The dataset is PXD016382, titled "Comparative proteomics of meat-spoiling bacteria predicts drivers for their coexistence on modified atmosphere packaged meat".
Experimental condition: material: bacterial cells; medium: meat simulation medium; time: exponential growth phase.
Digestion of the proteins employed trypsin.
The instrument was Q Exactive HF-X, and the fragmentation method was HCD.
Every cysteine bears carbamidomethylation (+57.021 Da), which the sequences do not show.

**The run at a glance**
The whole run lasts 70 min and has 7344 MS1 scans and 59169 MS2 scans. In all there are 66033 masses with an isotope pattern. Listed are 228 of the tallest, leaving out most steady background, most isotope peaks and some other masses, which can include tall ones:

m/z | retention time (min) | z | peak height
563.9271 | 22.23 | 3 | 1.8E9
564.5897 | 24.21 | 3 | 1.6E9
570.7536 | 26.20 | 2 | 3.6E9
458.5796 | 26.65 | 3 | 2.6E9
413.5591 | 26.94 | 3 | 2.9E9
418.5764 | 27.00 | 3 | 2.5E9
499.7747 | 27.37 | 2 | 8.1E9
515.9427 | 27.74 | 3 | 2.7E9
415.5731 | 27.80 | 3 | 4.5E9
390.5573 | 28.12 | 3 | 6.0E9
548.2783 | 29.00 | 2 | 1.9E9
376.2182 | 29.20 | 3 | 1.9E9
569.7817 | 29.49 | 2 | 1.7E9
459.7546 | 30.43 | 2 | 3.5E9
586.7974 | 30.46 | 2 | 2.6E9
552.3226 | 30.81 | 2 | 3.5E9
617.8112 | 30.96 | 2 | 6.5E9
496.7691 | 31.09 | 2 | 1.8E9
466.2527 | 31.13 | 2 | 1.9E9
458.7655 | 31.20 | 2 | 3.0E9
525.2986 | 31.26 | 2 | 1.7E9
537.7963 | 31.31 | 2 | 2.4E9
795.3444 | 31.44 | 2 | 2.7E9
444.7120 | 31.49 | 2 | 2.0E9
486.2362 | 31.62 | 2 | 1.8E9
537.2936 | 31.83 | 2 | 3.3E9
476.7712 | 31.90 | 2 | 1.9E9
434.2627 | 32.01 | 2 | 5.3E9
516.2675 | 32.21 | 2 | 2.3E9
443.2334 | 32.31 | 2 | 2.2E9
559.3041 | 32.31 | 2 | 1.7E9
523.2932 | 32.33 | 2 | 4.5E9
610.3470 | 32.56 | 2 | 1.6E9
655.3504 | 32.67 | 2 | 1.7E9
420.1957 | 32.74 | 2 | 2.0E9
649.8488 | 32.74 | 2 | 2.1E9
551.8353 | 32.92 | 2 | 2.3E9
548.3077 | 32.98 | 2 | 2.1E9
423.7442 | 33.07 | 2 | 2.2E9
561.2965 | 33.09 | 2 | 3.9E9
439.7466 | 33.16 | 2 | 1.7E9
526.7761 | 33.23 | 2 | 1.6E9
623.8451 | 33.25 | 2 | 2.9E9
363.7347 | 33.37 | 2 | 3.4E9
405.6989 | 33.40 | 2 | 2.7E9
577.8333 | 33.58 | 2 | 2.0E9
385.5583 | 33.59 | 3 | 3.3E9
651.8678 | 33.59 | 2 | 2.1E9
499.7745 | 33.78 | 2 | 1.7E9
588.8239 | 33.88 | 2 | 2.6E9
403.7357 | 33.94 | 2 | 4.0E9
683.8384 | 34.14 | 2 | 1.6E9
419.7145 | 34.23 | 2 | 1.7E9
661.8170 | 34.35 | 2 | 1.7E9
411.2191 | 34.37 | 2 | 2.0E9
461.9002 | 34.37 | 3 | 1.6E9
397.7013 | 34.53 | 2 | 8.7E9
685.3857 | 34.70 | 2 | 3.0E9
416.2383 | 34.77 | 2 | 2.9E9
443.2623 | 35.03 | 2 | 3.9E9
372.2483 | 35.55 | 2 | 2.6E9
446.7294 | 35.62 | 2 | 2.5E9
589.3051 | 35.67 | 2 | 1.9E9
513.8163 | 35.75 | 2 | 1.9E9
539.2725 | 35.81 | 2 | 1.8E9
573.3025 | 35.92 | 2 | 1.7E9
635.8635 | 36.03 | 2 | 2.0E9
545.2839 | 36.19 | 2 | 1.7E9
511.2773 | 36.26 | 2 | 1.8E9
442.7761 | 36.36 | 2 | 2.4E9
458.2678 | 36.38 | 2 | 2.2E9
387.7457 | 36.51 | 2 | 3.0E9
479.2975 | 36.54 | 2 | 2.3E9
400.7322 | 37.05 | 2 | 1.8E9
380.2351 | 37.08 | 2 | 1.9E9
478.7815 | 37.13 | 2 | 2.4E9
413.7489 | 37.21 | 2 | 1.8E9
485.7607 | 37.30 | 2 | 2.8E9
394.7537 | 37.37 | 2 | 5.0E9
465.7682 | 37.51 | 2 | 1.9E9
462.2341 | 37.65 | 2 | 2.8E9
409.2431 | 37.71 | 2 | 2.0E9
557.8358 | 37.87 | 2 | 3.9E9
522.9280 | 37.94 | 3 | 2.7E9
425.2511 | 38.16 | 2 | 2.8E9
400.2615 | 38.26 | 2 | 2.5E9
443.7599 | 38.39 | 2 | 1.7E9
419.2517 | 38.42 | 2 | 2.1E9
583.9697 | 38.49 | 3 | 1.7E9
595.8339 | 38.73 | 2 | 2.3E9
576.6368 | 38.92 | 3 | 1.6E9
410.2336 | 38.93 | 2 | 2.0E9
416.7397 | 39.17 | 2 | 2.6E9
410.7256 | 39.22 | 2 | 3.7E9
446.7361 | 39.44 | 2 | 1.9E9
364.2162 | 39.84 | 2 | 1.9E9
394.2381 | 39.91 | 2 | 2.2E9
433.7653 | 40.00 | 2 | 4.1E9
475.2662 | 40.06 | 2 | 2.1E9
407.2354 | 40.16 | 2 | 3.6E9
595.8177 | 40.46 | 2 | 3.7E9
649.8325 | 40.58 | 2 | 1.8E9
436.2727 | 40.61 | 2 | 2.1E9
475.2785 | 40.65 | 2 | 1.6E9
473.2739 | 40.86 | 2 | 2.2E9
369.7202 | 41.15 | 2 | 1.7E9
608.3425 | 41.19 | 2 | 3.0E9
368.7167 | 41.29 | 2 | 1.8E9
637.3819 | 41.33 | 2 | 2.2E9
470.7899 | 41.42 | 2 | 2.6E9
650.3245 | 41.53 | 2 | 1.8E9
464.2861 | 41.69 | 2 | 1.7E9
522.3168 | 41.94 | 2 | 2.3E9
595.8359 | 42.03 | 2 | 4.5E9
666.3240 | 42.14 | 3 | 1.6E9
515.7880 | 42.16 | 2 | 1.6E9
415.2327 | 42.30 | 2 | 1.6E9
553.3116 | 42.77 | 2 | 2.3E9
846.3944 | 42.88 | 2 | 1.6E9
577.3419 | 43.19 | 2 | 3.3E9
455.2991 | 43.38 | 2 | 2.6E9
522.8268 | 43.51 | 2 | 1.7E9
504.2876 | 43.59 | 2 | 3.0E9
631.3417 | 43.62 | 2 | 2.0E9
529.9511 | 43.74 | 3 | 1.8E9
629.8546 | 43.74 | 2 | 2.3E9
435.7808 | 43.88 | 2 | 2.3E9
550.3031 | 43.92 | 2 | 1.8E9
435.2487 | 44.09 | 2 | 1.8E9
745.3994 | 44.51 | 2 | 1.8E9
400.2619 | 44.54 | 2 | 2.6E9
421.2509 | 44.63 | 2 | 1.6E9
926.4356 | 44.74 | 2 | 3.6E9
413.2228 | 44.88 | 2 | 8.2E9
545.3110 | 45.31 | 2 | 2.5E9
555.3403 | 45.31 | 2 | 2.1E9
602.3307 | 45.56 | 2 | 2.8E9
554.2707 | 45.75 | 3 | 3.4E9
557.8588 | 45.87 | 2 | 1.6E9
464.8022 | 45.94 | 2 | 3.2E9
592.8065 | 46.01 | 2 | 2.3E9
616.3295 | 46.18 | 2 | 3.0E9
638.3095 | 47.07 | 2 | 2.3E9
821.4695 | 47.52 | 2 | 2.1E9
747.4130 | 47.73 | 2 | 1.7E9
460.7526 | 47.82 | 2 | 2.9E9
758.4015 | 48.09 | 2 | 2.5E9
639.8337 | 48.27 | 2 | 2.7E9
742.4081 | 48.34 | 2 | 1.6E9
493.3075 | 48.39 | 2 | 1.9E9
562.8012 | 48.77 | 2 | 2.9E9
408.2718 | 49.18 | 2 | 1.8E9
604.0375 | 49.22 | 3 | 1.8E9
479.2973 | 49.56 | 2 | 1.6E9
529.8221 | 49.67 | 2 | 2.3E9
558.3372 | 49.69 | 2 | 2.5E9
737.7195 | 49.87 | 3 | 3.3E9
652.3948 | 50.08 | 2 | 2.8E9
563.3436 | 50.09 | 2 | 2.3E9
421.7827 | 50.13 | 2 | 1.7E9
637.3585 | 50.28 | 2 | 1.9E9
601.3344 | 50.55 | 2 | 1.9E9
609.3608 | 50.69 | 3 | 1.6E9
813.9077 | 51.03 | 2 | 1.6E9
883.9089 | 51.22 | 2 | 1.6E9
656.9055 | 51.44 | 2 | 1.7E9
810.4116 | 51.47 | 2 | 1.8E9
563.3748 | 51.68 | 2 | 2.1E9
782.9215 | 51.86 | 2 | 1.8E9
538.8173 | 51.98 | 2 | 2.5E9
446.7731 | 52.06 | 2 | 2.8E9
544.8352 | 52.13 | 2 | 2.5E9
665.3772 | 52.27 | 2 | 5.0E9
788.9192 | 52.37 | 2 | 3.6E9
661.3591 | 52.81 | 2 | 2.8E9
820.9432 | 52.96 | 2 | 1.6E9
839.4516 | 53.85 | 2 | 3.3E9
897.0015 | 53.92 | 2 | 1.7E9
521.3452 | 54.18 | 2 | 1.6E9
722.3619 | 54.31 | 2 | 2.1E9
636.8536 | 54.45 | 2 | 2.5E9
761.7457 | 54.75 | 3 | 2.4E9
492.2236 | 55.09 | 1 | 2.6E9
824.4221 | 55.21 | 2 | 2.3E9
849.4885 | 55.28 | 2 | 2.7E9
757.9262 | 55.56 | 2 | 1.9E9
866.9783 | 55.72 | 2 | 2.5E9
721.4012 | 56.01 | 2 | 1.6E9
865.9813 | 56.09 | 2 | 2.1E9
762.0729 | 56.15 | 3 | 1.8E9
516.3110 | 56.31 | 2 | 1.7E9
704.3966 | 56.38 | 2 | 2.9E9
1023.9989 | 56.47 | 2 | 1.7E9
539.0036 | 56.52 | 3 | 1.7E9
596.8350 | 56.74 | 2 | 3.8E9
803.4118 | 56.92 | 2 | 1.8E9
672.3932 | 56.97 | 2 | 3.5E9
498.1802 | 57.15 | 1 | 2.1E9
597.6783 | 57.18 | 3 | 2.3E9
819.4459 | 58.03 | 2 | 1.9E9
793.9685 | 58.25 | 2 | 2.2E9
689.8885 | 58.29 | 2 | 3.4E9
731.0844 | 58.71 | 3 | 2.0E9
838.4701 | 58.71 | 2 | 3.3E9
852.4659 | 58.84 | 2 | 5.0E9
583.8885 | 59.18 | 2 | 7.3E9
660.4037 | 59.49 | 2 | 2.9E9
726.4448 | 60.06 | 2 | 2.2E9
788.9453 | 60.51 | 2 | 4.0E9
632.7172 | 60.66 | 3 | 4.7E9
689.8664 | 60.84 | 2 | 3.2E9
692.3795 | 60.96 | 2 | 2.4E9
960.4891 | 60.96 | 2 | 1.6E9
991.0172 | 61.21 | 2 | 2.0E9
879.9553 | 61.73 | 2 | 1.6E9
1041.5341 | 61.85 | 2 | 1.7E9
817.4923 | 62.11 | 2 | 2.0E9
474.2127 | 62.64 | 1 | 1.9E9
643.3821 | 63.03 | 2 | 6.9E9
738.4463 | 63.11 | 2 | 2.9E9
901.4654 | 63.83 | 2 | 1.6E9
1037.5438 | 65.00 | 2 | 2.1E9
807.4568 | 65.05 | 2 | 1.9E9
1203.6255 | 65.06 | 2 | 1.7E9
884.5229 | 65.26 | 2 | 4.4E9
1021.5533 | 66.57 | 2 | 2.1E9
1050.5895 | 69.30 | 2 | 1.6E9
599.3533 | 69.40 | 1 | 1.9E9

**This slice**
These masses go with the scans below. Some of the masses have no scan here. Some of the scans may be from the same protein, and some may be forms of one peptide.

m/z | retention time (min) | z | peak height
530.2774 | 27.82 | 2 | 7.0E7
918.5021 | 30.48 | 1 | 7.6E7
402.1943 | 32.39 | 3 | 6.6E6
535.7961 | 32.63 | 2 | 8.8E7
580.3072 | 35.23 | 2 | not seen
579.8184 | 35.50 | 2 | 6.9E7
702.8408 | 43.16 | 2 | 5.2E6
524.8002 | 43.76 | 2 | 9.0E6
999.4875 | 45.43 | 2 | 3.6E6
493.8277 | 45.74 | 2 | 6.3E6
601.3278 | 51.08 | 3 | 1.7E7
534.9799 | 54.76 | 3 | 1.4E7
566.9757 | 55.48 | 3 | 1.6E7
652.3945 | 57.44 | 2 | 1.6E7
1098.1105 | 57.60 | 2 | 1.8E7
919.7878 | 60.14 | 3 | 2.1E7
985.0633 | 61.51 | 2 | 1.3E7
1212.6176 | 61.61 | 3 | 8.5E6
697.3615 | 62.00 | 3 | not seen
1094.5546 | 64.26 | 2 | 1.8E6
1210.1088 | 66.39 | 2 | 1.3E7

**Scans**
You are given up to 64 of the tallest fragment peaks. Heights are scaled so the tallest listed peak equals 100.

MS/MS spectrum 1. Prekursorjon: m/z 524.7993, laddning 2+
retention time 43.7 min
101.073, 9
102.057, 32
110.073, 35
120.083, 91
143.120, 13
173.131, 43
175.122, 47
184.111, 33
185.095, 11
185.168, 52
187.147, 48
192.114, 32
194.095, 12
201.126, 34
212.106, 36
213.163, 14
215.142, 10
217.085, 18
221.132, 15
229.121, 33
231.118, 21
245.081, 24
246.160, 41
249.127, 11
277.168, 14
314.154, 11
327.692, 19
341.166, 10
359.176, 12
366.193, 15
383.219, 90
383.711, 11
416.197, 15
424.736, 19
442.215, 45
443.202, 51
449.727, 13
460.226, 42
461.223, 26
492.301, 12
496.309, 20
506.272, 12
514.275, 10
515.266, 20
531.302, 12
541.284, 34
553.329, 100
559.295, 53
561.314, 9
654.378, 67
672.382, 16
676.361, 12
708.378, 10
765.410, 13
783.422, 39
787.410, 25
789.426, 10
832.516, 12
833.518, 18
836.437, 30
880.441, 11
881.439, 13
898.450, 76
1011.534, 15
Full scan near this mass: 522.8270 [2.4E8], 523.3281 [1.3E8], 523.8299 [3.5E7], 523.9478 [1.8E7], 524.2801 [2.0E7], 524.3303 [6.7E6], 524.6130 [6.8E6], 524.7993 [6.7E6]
Interpreted peaks: y1 175.122, y4 492.301, y6 708.378, y8 836.437, b2 213.163, a2 185.168, imm. F 120.083
Likeliest peptide: LVGATN(+0.98)GFIR (55%) or another sequence or form (45%)
From: Cell division protein FtsX (ftsX, A0A2X0RF48), if the peptide is right

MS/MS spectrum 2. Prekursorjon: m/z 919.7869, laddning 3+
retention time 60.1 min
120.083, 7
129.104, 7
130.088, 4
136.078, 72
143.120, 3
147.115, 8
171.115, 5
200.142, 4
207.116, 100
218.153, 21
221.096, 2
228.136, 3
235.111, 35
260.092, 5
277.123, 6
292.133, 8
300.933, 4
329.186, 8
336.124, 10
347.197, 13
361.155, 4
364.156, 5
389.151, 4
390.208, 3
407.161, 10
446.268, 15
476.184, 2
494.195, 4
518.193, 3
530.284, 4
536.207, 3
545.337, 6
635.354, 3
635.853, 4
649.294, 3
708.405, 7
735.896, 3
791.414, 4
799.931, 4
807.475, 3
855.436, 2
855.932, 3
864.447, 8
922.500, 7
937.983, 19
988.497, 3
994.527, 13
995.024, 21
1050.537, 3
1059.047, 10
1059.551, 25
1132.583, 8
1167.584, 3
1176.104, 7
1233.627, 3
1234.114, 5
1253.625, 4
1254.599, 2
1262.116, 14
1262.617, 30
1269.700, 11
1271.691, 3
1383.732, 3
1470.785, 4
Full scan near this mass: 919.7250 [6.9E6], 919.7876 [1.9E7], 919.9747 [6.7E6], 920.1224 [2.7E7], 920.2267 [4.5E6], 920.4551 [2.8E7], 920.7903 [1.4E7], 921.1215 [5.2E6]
Interpreted peaks: y1 147.115, y2 218.153, y3 347.197, y4 446.268, y5 545.337, y6 708.405, y7 807.475, y8 922.500, y9 1059.551, y9^2 530.284, y11 1269.700, y11^2 635.354, y12 1383.732, y13 1470.785, y13^2 735.896, y14^2 799.931, y15^2 864.447, y16^2 937.983, y17^2 994.527, y18^2 1059.047, y19^2 1132.583, y20^2 1176.104, y22^2 1262.116, b2 235.111, b3 292.133, b4 407.161, b5 494.195, y1-H2O 129.104, y1-NH3 130.088, y2-H2O 200.142, y3-H2O 329.186, y14-NH3^2 791.414, y15-H2O^2 855.436, y15-NH3^2 855.932, y18-NH3^2 1050.537, y20-NH3^2 1167.584, b4-H2O 389.151, b5-H2O 476.184, a2 207.116, int. YG 221.096, int. GDS 260.092, int. FE 277.123, int. YGD 336.124, int. SFE 364.156, int. FEL 390.208, imm. F 120.083, imm. Y 136.078, y11^2+i 635.853, y17^2+i 995.024, y22^2+i 1262.617
Likeliest peptide: AYGDSFELFEQSNPLHDVYVVEAK (99%)
From: Cell division protein FtsX (ftsX, A0A2X0RF48)

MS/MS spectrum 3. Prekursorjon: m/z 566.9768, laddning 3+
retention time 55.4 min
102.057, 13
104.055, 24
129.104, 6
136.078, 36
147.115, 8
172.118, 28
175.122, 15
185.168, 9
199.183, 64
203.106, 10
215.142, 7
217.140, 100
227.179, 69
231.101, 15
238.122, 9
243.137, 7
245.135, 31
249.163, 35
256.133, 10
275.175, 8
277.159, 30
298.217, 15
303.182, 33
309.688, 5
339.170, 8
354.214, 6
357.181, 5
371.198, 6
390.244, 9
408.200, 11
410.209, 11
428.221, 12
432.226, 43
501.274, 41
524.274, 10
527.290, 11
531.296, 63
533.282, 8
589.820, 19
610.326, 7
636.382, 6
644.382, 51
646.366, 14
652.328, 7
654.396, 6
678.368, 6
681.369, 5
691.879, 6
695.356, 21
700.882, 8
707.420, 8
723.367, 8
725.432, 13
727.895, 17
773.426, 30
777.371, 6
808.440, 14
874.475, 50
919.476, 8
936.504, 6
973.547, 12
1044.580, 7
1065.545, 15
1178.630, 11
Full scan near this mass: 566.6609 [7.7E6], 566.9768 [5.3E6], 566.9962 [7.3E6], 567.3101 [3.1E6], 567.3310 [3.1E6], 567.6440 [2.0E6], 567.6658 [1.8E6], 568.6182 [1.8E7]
Interpreted peaks: y1 147.115, y2 275.175, y4 501.274, y6 695.356, y7 808.440, y8 936.504, y9 1065.545, y9^2 533.282, y10 1178.630, y10^2 589.820, y11^2 646.366, y12^2 727.895, b2 245.135, b3 408.200, y1-H2O 129.104, y8-NH3 919.476, y9-H2O^2 524.274, a2 217.140, int. LEQ 371.198, int. LYL 390.244, int. EQLG 428.221, imm. E 102.057, imm. M 104.055, imm. Y 136.078
Likeliest peptide: MLYLLEQLGHPEQK (99%)
From: Dihydrofolate synthase/folylpolyglutamate synthase (CNY62_01290, A0A1D2LS78)
Another precursor seems to contribute: LLAPGTTAVTELVEQR (3+, m/z 566.66): y1 175.122, b2 227.179, b3 298.217, y2 303.182, y3 432.226, y4 531.296, y5 644.382, b8 725.432, y6 773.426, y7 874.475, y8 973.547, y9 1044.580

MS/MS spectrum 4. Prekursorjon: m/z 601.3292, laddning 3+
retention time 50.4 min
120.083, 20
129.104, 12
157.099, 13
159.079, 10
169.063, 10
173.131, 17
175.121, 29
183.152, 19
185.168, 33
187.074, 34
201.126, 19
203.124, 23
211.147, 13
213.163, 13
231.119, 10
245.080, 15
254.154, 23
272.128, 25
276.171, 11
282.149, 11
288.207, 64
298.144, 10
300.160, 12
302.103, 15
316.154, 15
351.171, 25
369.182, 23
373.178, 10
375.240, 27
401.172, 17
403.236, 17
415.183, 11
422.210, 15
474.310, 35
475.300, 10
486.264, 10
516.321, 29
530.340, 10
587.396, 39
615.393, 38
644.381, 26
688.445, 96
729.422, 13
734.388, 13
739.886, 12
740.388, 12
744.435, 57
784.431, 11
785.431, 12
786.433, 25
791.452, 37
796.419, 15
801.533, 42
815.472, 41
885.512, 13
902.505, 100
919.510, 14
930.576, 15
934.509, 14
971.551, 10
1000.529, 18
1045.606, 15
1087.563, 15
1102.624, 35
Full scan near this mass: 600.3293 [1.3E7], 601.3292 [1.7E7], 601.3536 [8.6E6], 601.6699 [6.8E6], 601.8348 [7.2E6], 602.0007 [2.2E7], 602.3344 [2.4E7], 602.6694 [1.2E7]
Interpreted peaks: y1 175.121, y2 288.207, y3 375.240, y7 734.388, y9 934.509, y13^2 739.886, y14^2 796.419, b2 211.147, a2 183.152, y13^2+i 740.388
Likeliest peptide: IPILMYHSISTGNSLR (90%)
From: Polysaccharide deacetylase (CNY62_02980, A0A291BW83)
Another precursor seems to contribute: VGDELTLVVTR (2+, m/z 601.35): b2 157.099, b3 272.128, y2 276.171, b4 401.172, y4 474.310, y5 587.396, y6 688.445, y7 801.533, y8 930.576, y9 1045.606, y10 1102.624

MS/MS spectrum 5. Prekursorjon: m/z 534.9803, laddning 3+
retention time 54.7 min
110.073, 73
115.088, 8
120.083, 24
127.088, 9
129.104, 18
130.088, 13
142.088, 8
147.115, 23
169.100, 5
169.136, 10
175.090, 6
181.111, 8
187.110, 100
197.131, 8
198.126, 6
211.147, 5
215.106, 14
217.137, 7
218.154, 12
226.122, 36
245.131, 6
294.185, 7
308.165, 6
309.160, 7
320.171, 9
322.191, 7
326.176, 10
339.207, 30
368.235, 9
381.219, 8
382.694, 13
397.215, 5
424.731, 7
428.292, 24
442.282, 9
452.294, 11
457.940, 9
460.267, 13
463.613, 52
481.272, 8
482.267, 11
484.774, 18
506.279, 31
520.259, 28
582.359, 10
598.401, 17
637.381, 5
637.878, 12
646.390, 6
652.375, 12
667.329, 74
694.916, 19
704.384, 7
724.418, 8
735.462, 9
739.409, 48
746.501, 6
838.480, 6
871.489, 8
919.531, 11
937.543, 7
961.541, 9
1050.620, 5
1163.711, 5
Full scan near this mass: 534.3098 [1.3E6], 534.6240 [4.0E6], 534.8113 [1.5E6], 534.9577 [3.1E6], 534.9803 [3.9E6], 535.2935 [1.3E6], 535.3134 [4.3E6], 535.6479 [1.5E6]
Interpreted peaks: none
Likeliest peptide: not identified

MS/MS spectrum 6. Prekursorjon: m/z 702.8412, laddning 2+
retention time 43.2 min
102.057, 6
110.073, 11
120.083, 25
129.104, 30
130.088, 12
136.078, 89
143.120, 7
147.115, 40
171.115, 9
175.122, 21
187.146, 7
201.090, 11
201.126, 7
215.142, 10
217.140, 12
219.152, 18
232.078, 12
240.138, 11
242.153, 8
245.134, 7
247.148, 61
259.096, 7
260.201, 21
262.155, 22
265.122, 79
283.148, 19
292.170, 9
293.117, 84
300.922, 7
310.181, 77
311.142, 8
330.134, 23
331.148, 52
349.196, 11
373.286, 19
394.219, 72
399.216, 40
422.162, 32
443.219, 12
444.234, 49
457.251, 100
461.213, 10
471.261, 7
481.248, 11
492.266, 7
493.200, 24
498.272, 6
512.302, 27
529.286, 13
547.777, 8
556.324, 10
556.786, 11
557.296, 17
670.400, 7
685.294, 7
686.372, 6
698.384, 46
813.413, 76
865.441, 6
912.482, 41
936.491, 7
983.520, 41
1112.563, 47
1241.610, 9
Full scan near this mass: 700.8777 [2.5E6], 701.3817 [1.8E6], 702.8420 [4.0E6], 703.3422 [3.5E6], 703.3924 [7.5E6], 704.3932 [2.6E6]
Interpreted peaks: y1 175.122, y2 262.155, y3 399.216, y4 512.302, y5 698.384, y6 813.413, y7 912.482, y8 983.520, y8^2 492.266, y9 1112.563, y9^2 556.786, y10 1241.610, b2 293.117, b3 422.162, b4 493.200, y9-H2O^2 547.777, a2 265.122, int. AV-CO 143.120, int. AV 171.115, int. EA 201.090, int. EE 259.096, int. EEA 330.134, imm. E 102.057, imm. H 110.073, imm. Y 136.078
Likeliest peptide: YEEAVDWIHSR (99%)
From: Dihydrofolate synthase/folylpolyglutamate synthase (CNY62_01290, A0A1D2LS78)

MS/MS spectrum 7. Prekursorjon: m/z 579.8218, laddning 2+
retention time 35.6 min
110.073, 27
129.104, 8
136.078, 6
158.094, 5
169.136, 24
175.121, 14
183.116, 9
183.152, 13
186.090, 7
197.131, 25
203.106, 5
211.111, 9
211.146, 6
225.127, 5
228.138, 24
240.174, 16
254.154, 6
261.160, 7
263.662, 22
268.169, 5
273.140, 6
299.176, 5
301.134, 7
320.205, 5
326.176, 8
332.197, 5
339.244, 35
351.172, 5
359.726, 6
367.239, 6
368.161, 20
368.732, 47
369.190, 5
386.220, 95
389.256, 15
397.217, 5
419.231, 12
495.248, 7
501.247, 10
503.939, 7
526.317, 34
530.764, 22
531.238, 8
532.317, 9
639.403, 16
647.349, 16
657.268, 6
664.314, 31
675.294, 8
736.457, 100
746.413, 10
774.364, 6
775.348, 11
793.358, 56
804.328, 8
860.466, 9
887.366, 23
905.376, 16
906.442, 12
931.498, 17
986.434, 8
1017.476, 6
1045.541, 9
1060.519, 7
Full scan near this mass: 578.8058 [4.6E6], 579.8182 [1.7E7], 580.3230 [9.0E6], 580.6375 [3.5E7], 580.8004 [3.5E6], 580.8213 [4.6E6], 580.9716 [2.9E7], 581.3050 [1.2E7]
Interpreted peaks: y2 261.160, y3 332.197, y4 419.231, y5 532.317, y6 647.349, y7 746.413, y8 860.466, y9 931.498, y10 1045.541, b2 228.138, b3 299.176, y1-H2O 129.104, b2-NH3 211.111
Likeliest peptide: INANVDLSANK (90%)
From: Cell division protein FtsX (ftsX, A0A2X0RF48)

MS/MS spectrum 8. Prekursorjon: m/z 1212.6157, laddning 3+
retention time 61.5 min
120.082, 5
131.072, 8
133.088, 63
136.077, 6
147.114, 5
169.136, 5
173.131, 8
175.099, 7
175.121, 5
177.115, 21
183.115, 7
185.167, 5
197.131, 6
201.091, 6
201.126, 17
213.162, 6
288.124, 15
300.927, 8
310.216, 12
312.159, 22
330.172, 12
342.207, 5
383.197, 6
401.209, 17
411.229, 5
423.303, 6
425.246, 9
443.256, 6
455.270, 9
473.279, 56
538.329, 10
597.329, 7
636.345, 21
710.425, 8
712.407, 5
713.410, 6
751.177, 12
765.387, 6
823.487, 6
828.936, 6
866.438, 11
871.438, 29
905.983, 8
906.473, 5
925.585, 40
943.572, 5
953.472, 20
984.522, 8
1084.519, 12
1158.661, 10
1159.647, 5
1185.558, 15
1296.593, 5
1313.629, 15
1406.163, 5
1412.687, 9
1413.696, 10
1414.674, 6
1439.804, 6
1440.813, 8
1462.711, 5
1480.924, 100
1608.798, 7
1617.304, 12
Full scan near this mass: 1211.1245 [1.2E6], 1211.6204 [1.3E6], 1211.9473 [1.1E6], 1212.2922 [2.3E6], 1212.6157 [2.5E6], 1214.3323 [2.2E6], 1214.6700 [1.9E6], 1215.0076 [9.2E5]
Interpreted peaks: y1 147.114, y4 473.279, y5 636.345, y6 765.387, y6^2 383.197, y7 866.438, y8 953.472, y9 1084.519, y10 1185.558, y11 1313.629, y12 1412.687, y25^2 1406.163, y26^2 1462.711, y29^2 1617.304, b2 201.126, b3 330.172, b4 401.209, b6 597.329, b7 710.425, y4-H2O 455.270, y11-NH3 1296.593, y29-NH3^2 1608.798, b2-H2O 183.115, b3-H2O 312.159, b16-H2O^2 828.936, a2 173.131, int. PV-CO 169.136, int. VL-CO 185.167, int. PV 197.131, int. EA 201.091, int. VL 213.162, int. SEA 288.124, int. PVL 310.216, int. IID 342.207, int. PVLI 423.303, imm. F 120.082, imm. Y 136.077, y12+i 1413.696
Likeliest peptide: LSEAPVLIIDGAHN(+0.98)NEGIETFVQTMSTEYPTQK isolated at M+2 (45%) or LSEAPVLIIDGAHNN(+0.98)EGIETFVQTMSTEYPTQK isolated at M+2 (45%)
From: Dihydrofolate synthase/folylpolyglutamate synthase (CNY62_01290, A0A1D2LS78)

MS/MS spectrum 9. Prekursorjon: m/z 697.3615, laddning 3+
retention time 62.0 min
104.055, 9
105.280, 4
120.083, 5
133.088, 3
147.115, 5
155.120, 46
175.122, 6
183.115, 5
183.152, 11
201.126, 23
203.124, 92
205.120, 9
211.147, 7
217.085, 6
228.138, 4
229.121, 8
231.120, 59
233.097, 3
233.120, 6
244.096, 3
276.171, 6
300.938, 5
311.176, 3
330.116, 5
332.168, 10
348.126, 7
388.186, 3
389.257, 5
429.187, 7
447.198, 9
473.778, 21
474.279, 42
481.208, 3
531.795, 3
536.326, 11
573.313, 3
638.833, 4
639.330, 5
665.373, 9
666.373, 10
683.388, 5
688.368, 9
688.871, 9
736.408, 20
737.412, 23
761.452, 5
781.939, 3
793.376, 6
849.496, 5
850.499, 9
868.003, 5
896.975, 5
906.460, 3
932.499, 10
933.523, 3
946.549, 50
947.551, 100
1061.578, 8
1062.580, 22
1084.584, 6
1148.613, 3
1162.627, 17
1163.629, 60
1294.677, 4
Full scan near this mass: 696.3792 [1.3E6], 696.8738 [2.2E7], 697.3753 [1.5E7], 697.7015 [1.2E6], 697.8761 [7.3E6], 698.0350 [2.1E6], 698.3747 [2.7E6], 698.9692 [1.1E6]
Interpreted peaks: y1 147.115, y5 683.388, y10 1084.584, y16^2 896.975, y2-H2O 276.171, y3-H2O 389.257, y5-H2O 665.373, imm. M 104.055, imm. F 120.083
Likeliest peptide: (-17.03)-QADHPIM(+15.99)ITGGSSIFELFK (45%) or another sequence or form (55%)
From: Dihydrofolate reductase (dfrA, A0A1D2KV79), if the peptide is right

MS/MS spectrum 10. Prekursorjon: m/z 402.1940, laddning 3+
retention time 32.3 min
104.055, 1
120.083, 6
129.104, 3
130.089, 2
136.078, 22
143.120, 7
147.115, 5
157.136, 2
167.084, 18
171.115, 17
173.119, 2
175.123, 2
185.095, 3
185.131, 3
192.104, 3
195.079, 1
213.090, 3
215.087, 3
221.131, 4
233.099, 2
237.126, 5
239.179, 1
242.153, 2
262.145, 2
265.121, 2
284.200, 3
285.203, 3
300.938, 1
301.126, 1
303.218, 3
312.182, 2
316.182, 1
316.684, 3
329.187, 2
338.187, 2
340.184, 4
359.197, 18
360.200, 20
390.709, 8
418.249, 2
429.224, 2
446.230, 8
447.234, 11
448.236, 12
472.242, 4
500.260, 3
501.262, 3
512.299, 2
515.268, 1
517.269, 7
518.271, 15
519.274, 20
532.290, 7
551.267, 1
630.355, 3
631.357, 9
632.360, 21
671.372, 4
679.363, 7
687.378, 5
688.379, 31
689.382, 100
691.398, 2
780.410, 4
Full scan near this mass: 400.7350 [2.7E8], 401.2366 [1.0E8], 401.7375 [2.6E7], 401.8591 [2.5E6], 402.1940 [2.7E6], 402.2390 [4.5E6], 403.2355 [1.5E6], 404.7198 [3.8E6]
Interpreted peaks: none
Likeliest peptide: unknown

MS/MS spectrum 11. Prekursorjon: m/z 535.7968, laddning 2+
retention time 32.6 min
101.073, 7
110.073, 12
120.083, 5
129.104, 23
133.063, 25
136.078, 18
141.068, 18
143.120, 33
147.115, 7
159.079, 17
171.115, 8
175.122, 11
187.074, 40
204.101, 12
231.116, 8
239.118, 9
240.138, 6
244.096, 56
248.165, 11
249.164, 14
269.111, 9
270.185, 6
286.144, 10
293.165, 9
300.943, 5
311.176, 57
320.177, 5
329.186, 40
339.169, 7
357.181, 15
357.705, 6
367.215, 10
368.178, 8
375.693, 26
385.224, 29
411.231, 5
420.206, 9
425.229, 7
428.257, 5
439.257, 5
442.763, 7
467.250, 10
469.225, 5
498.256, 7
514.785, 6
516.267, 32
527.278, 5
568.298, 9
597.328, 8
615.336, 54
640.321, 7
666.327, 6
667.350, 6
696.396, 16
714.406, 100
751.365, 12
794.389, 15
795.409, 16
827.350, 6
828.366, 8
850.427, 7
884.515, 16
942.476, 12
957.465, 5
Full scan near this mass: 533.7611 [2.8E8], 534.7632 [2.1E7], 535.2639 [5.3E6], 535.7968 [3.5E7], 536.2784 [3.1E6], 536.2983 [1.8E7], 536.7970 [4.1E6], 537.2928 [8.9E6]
Interpreted peaks: y1 147.115, y2 248.165, y3 385.224, y4 516.267, y5 615.336, y6 714.406, y6^2 357.705, y8 884.515, y8^2 442.763, b2 187.074, b3 244.096, b4 357.181, y1-H2O 129.104, y3-H2O 367.215, y4-H2O 498.256, y5-H2O 597.328, y6-H2O 696.396, b4-H2O 339.169, a2 159.079, a4 329.186, precursor-NH3^2 527.278, int. GI-CO 143.120, int. GI 171.115, int. HT 239.118, int. MH 269.111, int. GIV 270.185, int. DGI 286.144, int. VMH 368.178, int. VVMH 467.250, imm. H 110.073
Likeliest peptide: ADGIVVMHTK (99%)
From: Dihydrofolate reductase (dfrA, A0A1D2KV79)

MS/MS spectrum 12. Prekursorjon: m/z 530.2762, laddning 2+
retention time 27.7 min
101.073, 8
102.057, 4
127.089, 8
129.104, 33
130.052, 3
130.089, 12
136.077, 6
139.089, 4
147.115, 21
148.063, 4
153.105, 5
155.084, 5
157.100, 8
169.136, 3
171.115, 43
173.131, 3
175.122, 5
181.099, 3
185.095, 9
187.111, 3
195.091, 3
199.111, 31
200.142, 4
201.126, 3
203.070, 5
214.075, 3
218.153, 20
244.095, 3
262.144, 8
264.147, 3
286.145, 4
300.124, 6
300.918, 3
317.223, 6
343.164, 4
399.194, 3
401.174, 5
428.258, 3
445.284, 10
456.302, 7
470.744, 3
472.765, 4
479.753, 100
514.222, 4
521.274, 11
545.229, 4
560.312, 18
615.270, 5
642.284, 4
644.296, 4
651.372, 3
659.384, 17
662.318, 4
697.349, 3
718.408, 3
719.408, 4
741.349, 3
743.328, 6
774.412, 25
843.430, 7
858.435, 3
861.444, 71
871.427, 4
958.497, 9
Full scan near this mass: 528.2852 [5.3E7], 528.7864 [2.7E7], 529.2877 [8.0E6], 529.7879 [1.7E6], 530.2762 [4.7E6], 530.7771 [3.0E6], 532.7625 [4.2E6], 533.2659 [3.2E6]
Interpreted peaks: y1 147.115, y2 218.153, y3 317.223, y4 445.284, y5 560.312, y6 659.384, y7 774.412, y8 861.444, y9 958.497, y9^2 479.753, b2 199.111, b3 286.145, b4 401.174, b6 615.270, b7 743.328, y1-H2O 129.104, y1-NH3 130.089, y2-H2O 200.142, y2-NH3 201.126, y4-NH3 428.258, y8-H2O 843.430, y9-H2O^2 470.744, b2-H2O 181.099, a2 171.115, precursor-H2O^2 521.274, int. PS-CO 157.100, int. PS 185.095, int. SD 203.070, int. DQ 244.095, int. PSD 300.124, int. VDQ 343.164, int. PSDV 399.194, int. PSDVD 514.222, int. PSDVDQ 642.284, imm. Q 101.073
Likeliest peptide: TPSDVDQVAK (99%)
From: Cell division protein FtsX (ftsX, A0A2X0RF48)

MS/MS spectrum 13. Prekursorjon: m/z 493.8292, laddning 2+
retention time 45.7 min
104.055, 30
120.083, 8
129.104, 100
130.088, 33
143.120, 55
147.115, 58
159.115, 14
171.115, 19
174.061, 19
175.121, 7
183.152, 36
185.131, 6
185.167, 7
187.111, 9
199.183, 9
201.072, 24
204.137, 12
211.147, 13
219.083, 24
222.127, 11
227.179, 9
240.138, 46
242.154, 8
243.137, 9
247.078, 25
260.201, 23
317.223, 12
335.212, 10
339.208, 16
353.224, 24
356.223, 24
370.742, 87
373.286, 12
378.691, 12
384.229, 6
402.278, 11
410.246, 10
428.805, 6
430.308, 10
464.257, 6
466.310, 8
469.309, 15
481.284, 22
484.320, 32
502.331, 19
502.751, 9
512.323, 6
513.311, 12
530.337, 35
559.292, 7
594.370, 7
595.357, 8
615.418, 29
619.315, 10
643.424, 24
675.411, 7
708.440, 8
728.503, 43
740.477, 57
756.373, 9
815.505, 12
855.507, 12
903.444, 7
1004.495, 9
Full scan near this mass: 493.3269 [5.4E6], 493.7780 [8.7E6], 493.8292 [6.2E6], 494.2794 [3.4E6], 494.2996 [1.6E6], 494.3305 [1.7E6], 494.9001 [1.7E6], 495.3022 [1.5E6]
Interpreted peaks: y1 147.115, y2 260.201, y3 373.286, y4 502.331, y5 615.418, y6 728.503, y7^2 428.805, b4 484.320, y1-H2O 129.104, y1-NH3 130.088, b2-H2O 240.138, b3-H2O 353.224, b4-H2O 466.310, b5-H2O 595.357, b6-H2O 708.440, int. LLE 356.223, int. LLEL 469.309
Likeliest peptide: EKLLELIK isolated at M+1 (98%)
From: 30S ribosomal protein S9 (BTBSAS_150048, A0A2X0QFT7)

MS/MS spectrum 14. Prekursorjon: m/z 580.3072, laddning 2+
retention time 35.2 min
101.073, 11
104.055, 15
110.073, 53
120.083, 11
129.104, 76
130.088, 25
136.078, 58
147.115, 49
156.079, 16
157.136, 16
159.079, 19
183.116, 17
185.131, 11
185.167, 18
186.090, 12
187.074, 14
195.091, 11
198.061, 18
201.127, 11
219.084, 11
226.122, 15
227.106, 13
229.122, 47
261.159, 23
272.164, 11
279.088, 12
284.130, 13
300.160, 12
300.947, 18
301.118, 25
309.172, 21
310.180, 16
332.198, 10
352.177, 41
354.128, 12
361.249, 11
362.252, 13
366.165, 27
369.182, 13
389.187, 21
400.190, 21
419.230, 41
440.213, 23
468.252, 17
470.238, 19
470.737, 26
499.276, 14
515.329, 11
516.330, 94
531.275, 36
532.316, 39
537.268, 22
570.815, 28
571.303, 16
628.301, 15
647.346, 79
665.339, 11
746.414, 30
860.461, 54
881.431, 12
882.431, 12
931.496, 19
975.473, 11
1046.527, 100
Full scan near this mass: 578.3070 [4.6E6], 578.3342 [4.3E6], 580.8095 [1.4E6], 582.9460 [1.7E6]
Relative to scan 7, this peptide measures about 0.97 Da heavier. Recurring here: scan 7's y2, y3, y4, y5, y6, y7, y8 and y9. Shifted by that mass: scan 7's y10 to 1046.527.
Interpreted peaks: y1 147.115, y2 261.159, y3 332.198, y4 419.230, y5 532.316, y6 647.346, y7 746.414, y8 860.461, y9 931.496, y10 1046.527, b2 229.122, b3 300.160, b6 628.301, y1-H2O 129.104, y1-NH3 130.088, b9-NH3 882.431, a2 201.127, a3 272.164, precursor-H2O^2 571.303, int. N(+0.98)AN 301.118, int. N(+0.98)ANV 400.190
Likeliest peptide: IN(+0.98)ANVDLSANK (99%)
From: Cell division protein FtsX (ftsX, A0A2X0RF48)

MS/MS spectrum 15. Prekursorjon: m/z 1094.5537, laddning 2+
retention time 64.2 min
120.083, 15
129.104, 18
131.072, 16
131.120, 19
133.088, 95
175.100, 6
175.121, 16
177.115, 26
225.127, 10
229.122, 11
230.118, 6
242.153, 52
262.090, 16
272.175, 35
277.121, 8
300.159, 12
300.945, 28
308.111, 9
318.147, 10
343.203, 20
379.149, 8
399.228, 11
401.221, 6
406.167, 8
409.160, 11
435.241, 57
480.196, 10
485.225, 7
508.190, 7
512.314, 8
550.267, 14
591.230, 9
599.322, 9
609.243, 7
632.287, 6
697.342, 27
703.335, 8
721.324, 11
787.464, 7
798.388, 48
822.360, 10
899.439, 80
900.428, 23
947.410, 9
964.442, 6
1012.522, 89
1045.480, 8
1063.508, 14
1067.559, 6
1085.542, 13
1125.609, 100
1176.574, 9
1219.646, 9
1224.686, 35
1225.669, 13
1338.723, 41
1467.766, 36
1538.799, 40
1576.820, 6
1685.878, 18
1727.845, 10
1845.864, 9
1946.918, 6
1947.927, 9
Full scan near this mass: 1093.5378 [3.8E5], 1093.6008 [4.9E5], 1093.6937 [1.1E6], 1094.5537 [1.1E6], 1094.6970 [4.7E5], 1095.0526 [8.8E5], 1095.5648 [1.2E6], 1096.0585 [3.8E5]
Interpreted peaks: y1 175.121, y2 272.175, y3 435.241, y4 550.267, y5 697.342, y6 798.388, y7 899.439, y8 1012.522, y9 1125.609, y10 1224.686, y11 1338.723, y12 1467.766, y13 1538.799, y14 1685.878, b2 242.153, b3 343.203, b8 964.442, b9 1063.508, b10 1176.574, b2-NH3 225.127, b4-H2O 485.225, b5-H2O 632.287, b6-H2O 703.335, b8-NH3 947.410, b9-H2O 1045.480, precursor-H2O^2 1085.542, int. QT 230.118, int. TC 262.090, int. CF 308.111, int. CFA 379.149, int. TCF 409.160, int. TCFA 480.196, int. CFAE 508.190, imm. F 120.083
Likeliest peptide: LQTCFAENVILTTFDYPR (99%)
From: Dihydrofolate synthase/folylpolyglutamate synthase (CNY62_01290, A0A1D2LS78)

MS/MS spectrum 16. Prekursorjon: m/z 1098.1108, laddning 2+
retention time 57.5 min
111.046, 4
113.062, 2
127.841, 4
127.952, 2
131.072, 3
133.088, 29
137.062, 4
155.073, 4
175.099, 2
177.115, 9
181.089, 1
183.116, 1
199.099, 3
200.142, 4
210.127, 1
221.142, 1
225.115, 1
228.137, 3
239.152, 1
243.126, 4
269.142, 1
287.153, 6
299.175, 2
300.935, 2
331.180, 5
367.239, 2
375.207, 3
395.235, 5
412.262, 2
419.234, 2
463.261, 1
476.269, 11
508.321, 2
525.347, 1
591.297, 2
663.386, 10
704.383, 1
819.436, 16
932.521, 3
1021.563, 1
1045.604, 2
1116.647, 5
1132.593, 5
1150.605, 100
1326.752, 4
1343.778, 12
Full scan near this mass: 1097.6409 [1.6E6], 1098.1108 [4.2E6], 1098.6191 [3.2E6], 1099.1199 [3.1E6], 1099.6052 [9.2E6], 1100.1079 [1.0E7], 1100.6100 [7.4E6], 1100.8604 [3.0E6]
Interpreted peaks: none
Likeliest peptide: no confident match

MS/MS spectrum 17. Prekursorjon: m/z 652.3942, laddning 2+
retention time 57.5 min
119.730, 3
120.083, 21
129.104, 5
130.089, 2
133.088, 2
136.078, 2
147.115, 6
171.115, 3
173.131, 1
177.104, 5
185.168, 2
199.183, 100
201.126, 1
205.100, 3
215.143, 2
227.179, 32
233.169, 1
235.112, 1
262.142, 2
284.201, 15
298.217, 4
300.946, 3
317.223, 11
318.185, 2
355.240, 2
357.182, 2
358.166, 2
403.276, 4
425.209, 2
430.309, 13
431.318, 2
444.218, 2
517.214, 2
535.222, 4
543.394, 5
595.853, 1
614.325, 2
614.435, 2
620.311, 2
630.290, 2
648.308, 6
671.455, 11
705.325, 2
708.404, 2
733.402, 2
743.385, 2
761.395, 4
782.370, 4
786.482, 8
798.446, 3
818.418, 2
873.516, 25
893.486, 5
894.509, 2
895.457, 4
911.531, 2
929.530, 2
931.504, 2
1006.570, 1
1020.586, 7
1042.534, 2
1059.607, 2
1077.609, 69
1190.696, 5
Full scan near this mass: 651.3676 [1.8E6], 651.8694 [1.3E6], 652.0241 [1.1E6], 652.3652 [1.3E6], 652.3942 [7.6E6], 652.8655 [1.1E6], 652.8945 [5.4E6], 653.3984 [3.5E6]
Interpreted peaks: y1 147.115, y3 317.223, y4 430.309, y5 543.394, y6 614.435, y7 671.455, y8 786.482, y9 873.516, y10 1020.586, y11 1077.609, y12 1190.696, y12^2 595.853, b2 227.179, b3 284.201, b8 761.395, y1-H2O 129.104, y1-NH3 130.089, y11-H2O 1059.607, b8-H2O 743.385, a2 199.183, a8 733.402, int. IG 171.115, int. GF-CO 177.104, int. GF 205.100, int. FS 235.112, int. AII 298.217, int. IGF 318.185, int. GAII 355.240, int. DGAI 357.182, imm. F 120.083
Likeliest peptide: IIGFSDGAIIGIK (99%)
From: Alpha/beta hydrolase (CNY62_02330, A0A1D2LP73)

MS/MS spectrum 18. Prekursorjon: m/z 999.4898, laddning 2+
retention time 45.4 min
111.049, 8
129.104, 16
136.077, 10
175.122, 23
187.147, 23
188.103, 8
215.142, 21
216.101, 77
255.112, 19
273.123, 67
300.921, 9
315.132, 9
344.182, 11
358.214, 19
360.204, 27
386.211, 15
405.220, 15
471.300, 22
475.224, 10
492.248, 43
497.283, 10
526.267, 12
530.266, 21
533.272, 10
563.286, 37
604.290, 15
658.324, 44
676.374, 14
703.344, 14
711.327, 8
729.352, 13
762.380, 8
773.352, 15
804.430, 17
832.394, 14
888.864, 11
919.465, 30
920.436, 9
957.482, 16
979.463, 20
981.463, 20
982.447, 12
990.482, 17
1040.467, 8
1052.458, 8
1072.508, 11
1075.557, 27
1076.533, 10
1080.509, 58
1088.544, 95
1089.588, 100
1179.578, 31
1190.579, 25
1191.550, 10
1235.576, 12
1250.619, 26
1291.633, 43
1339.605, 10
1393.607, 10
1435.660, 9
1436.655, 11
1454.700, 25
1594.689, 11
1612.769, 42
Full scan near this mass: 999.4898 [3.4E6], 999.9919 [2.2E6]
Interpreted peaks: none
Likeliest peptide: no peptide assigned

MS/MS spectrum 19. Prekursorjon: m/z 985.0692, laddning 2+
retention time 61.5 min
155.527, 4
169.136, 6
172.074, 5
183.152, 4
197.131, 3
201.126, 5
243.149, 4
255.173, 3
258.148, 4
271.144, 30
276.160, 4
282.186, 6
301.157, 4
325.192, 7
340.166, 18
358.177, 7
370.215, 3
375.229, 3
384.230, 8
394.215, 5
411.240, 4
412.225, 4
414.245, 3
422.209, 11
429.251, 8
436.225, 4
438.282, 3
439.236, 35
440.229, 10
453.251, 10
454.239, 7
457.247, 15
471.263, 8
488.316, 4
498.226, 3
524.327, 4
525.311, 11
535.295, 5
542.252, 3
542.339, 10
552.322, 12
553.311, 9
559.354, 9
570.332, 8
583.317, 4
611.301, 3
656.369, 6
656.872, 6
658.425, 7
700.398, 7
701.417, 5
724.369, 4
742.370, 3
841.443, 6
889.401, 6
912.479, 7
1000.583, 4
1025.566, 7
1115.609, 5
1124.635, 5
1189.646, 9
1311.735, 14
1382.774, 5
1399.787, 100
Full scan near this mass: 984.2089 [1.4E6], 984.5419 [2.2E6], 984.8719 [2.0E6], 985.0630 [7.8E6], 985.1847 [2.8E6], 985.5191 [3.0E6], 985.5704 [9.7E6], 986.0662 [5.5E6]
Interpreted peaks: y2 276.160, y3 375.229, y4 488.316, y5 559.354, y6 658.425, y11 1189.646, y13 1399.787, y13^2 700.398, b2 201.126, b4 414.245, b5 471.263, b6 570.332, y2-H2O 258.148, y13-NH3 1382.774, b3-H2O 282.186, b5-H2O 453.251, b5-NH3 454.239, b6-H2O 552.322, b6-NH3 553.311, a6 542.339, int. VNG 271.144, int. SVN 301.157, int. SVNG 358.177, int. VNGV 370.215, int. PISDE 542.252
Likeliest peptide: ISVNGVPISDESIVALVEK (90%)
From: Dihydrofolate synthase/folylpolyglutamate synthase (CNY62_01290, A0A1D2LS78)

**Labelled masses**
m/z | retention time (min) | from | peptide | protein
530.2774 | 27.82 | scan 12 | TPSDVDQVAK | ftsX
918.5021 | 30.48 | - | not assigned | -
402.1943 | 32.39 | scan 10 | not assigned | -
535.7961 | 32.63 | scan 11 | ADGIVVMHTK | dfrA
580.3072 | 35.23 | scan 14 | IN(+0.98)ANVDLSANK | ftsX
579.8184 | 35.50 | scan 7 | INANVDLSANK | ftsX
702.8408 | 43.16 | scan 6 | YEEAVDWIHSR | Dihydrofolate synthase/folylpolyglutamate synthase (A0A1D2LS78)
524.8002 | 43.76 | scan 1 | LVGATN(+0.98)GFIR (uncertain) | ftsX, if the peptide is right
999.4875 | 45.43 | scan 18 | not assigned | -
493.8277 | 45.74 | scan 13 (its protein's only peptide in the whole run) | EKLLELIK isolated at M+1 | 30S ribosomal protein S9 (A0A2X0QFT7) (rests on one peptide)
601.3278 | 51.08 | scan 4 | IPILMYHSISTGNSLR | Polysaccharide deacetylase (A0A291BW83)
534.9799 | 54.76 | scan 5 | not assigned | -
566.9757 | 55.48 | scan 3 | MLYLLEQLGHPEQK | Dihydrofolate synthase/folylpolyglutamate synthase (A0A1D2LS78)
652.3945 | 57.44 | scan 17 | IIGFSDGAIIGIK | Alpha/beta hydrolase (A0A1D2LP73)
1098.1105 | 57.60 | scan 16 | not assigned | -
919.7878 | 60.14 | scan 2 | AYGDSFELFEQSNPLHDVYVVEAK | ftsX
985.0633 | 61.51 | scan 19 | ISVNGVPISDESIVALVEK | Dihydrofolate synthase/folylpolyglutamate synthase (A0A1D2LS78)
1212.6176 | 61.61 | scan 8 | LSEAPVLIIDGAHN(+0.98)NEGIETFVQTMSTEYPTQK isolated at M+2 (uncertain) | Dihydrofolate synthase/folylpolyglutamate synthase (A0A1D2LS78)
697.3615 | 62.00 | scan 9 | (-17.03)-QADHPIM(+15.99)ITGGSSIFELFK (only a guess) | dfrA, if the peptide is right
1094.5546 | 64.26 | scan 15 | LQTCFAENVILTTFDYPR | Dihydrofolate synthase/folylpolyglutamate synthase (A0A1D2LS78)
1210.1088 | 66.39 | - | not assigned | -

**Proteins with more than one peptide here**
- Scans 2, 7, 12 and 14: 3 peptides of Cell division protein FtsX (ftsX, A0A2X0RF48). These scans cover residues 63-73 and 107-140 of its 296 residues. Scan 1 may belong here too.
- Scans 3, 6, 8, 15 and 19: 5 peptides of Dihydrofolate synthase/folylpolyglutamate synthase (CNY62_01290, A0A1D2LS78). These scans cover residues 5-15, 27-40, 85-103, 301-333 and 353-370 of its 435 residues.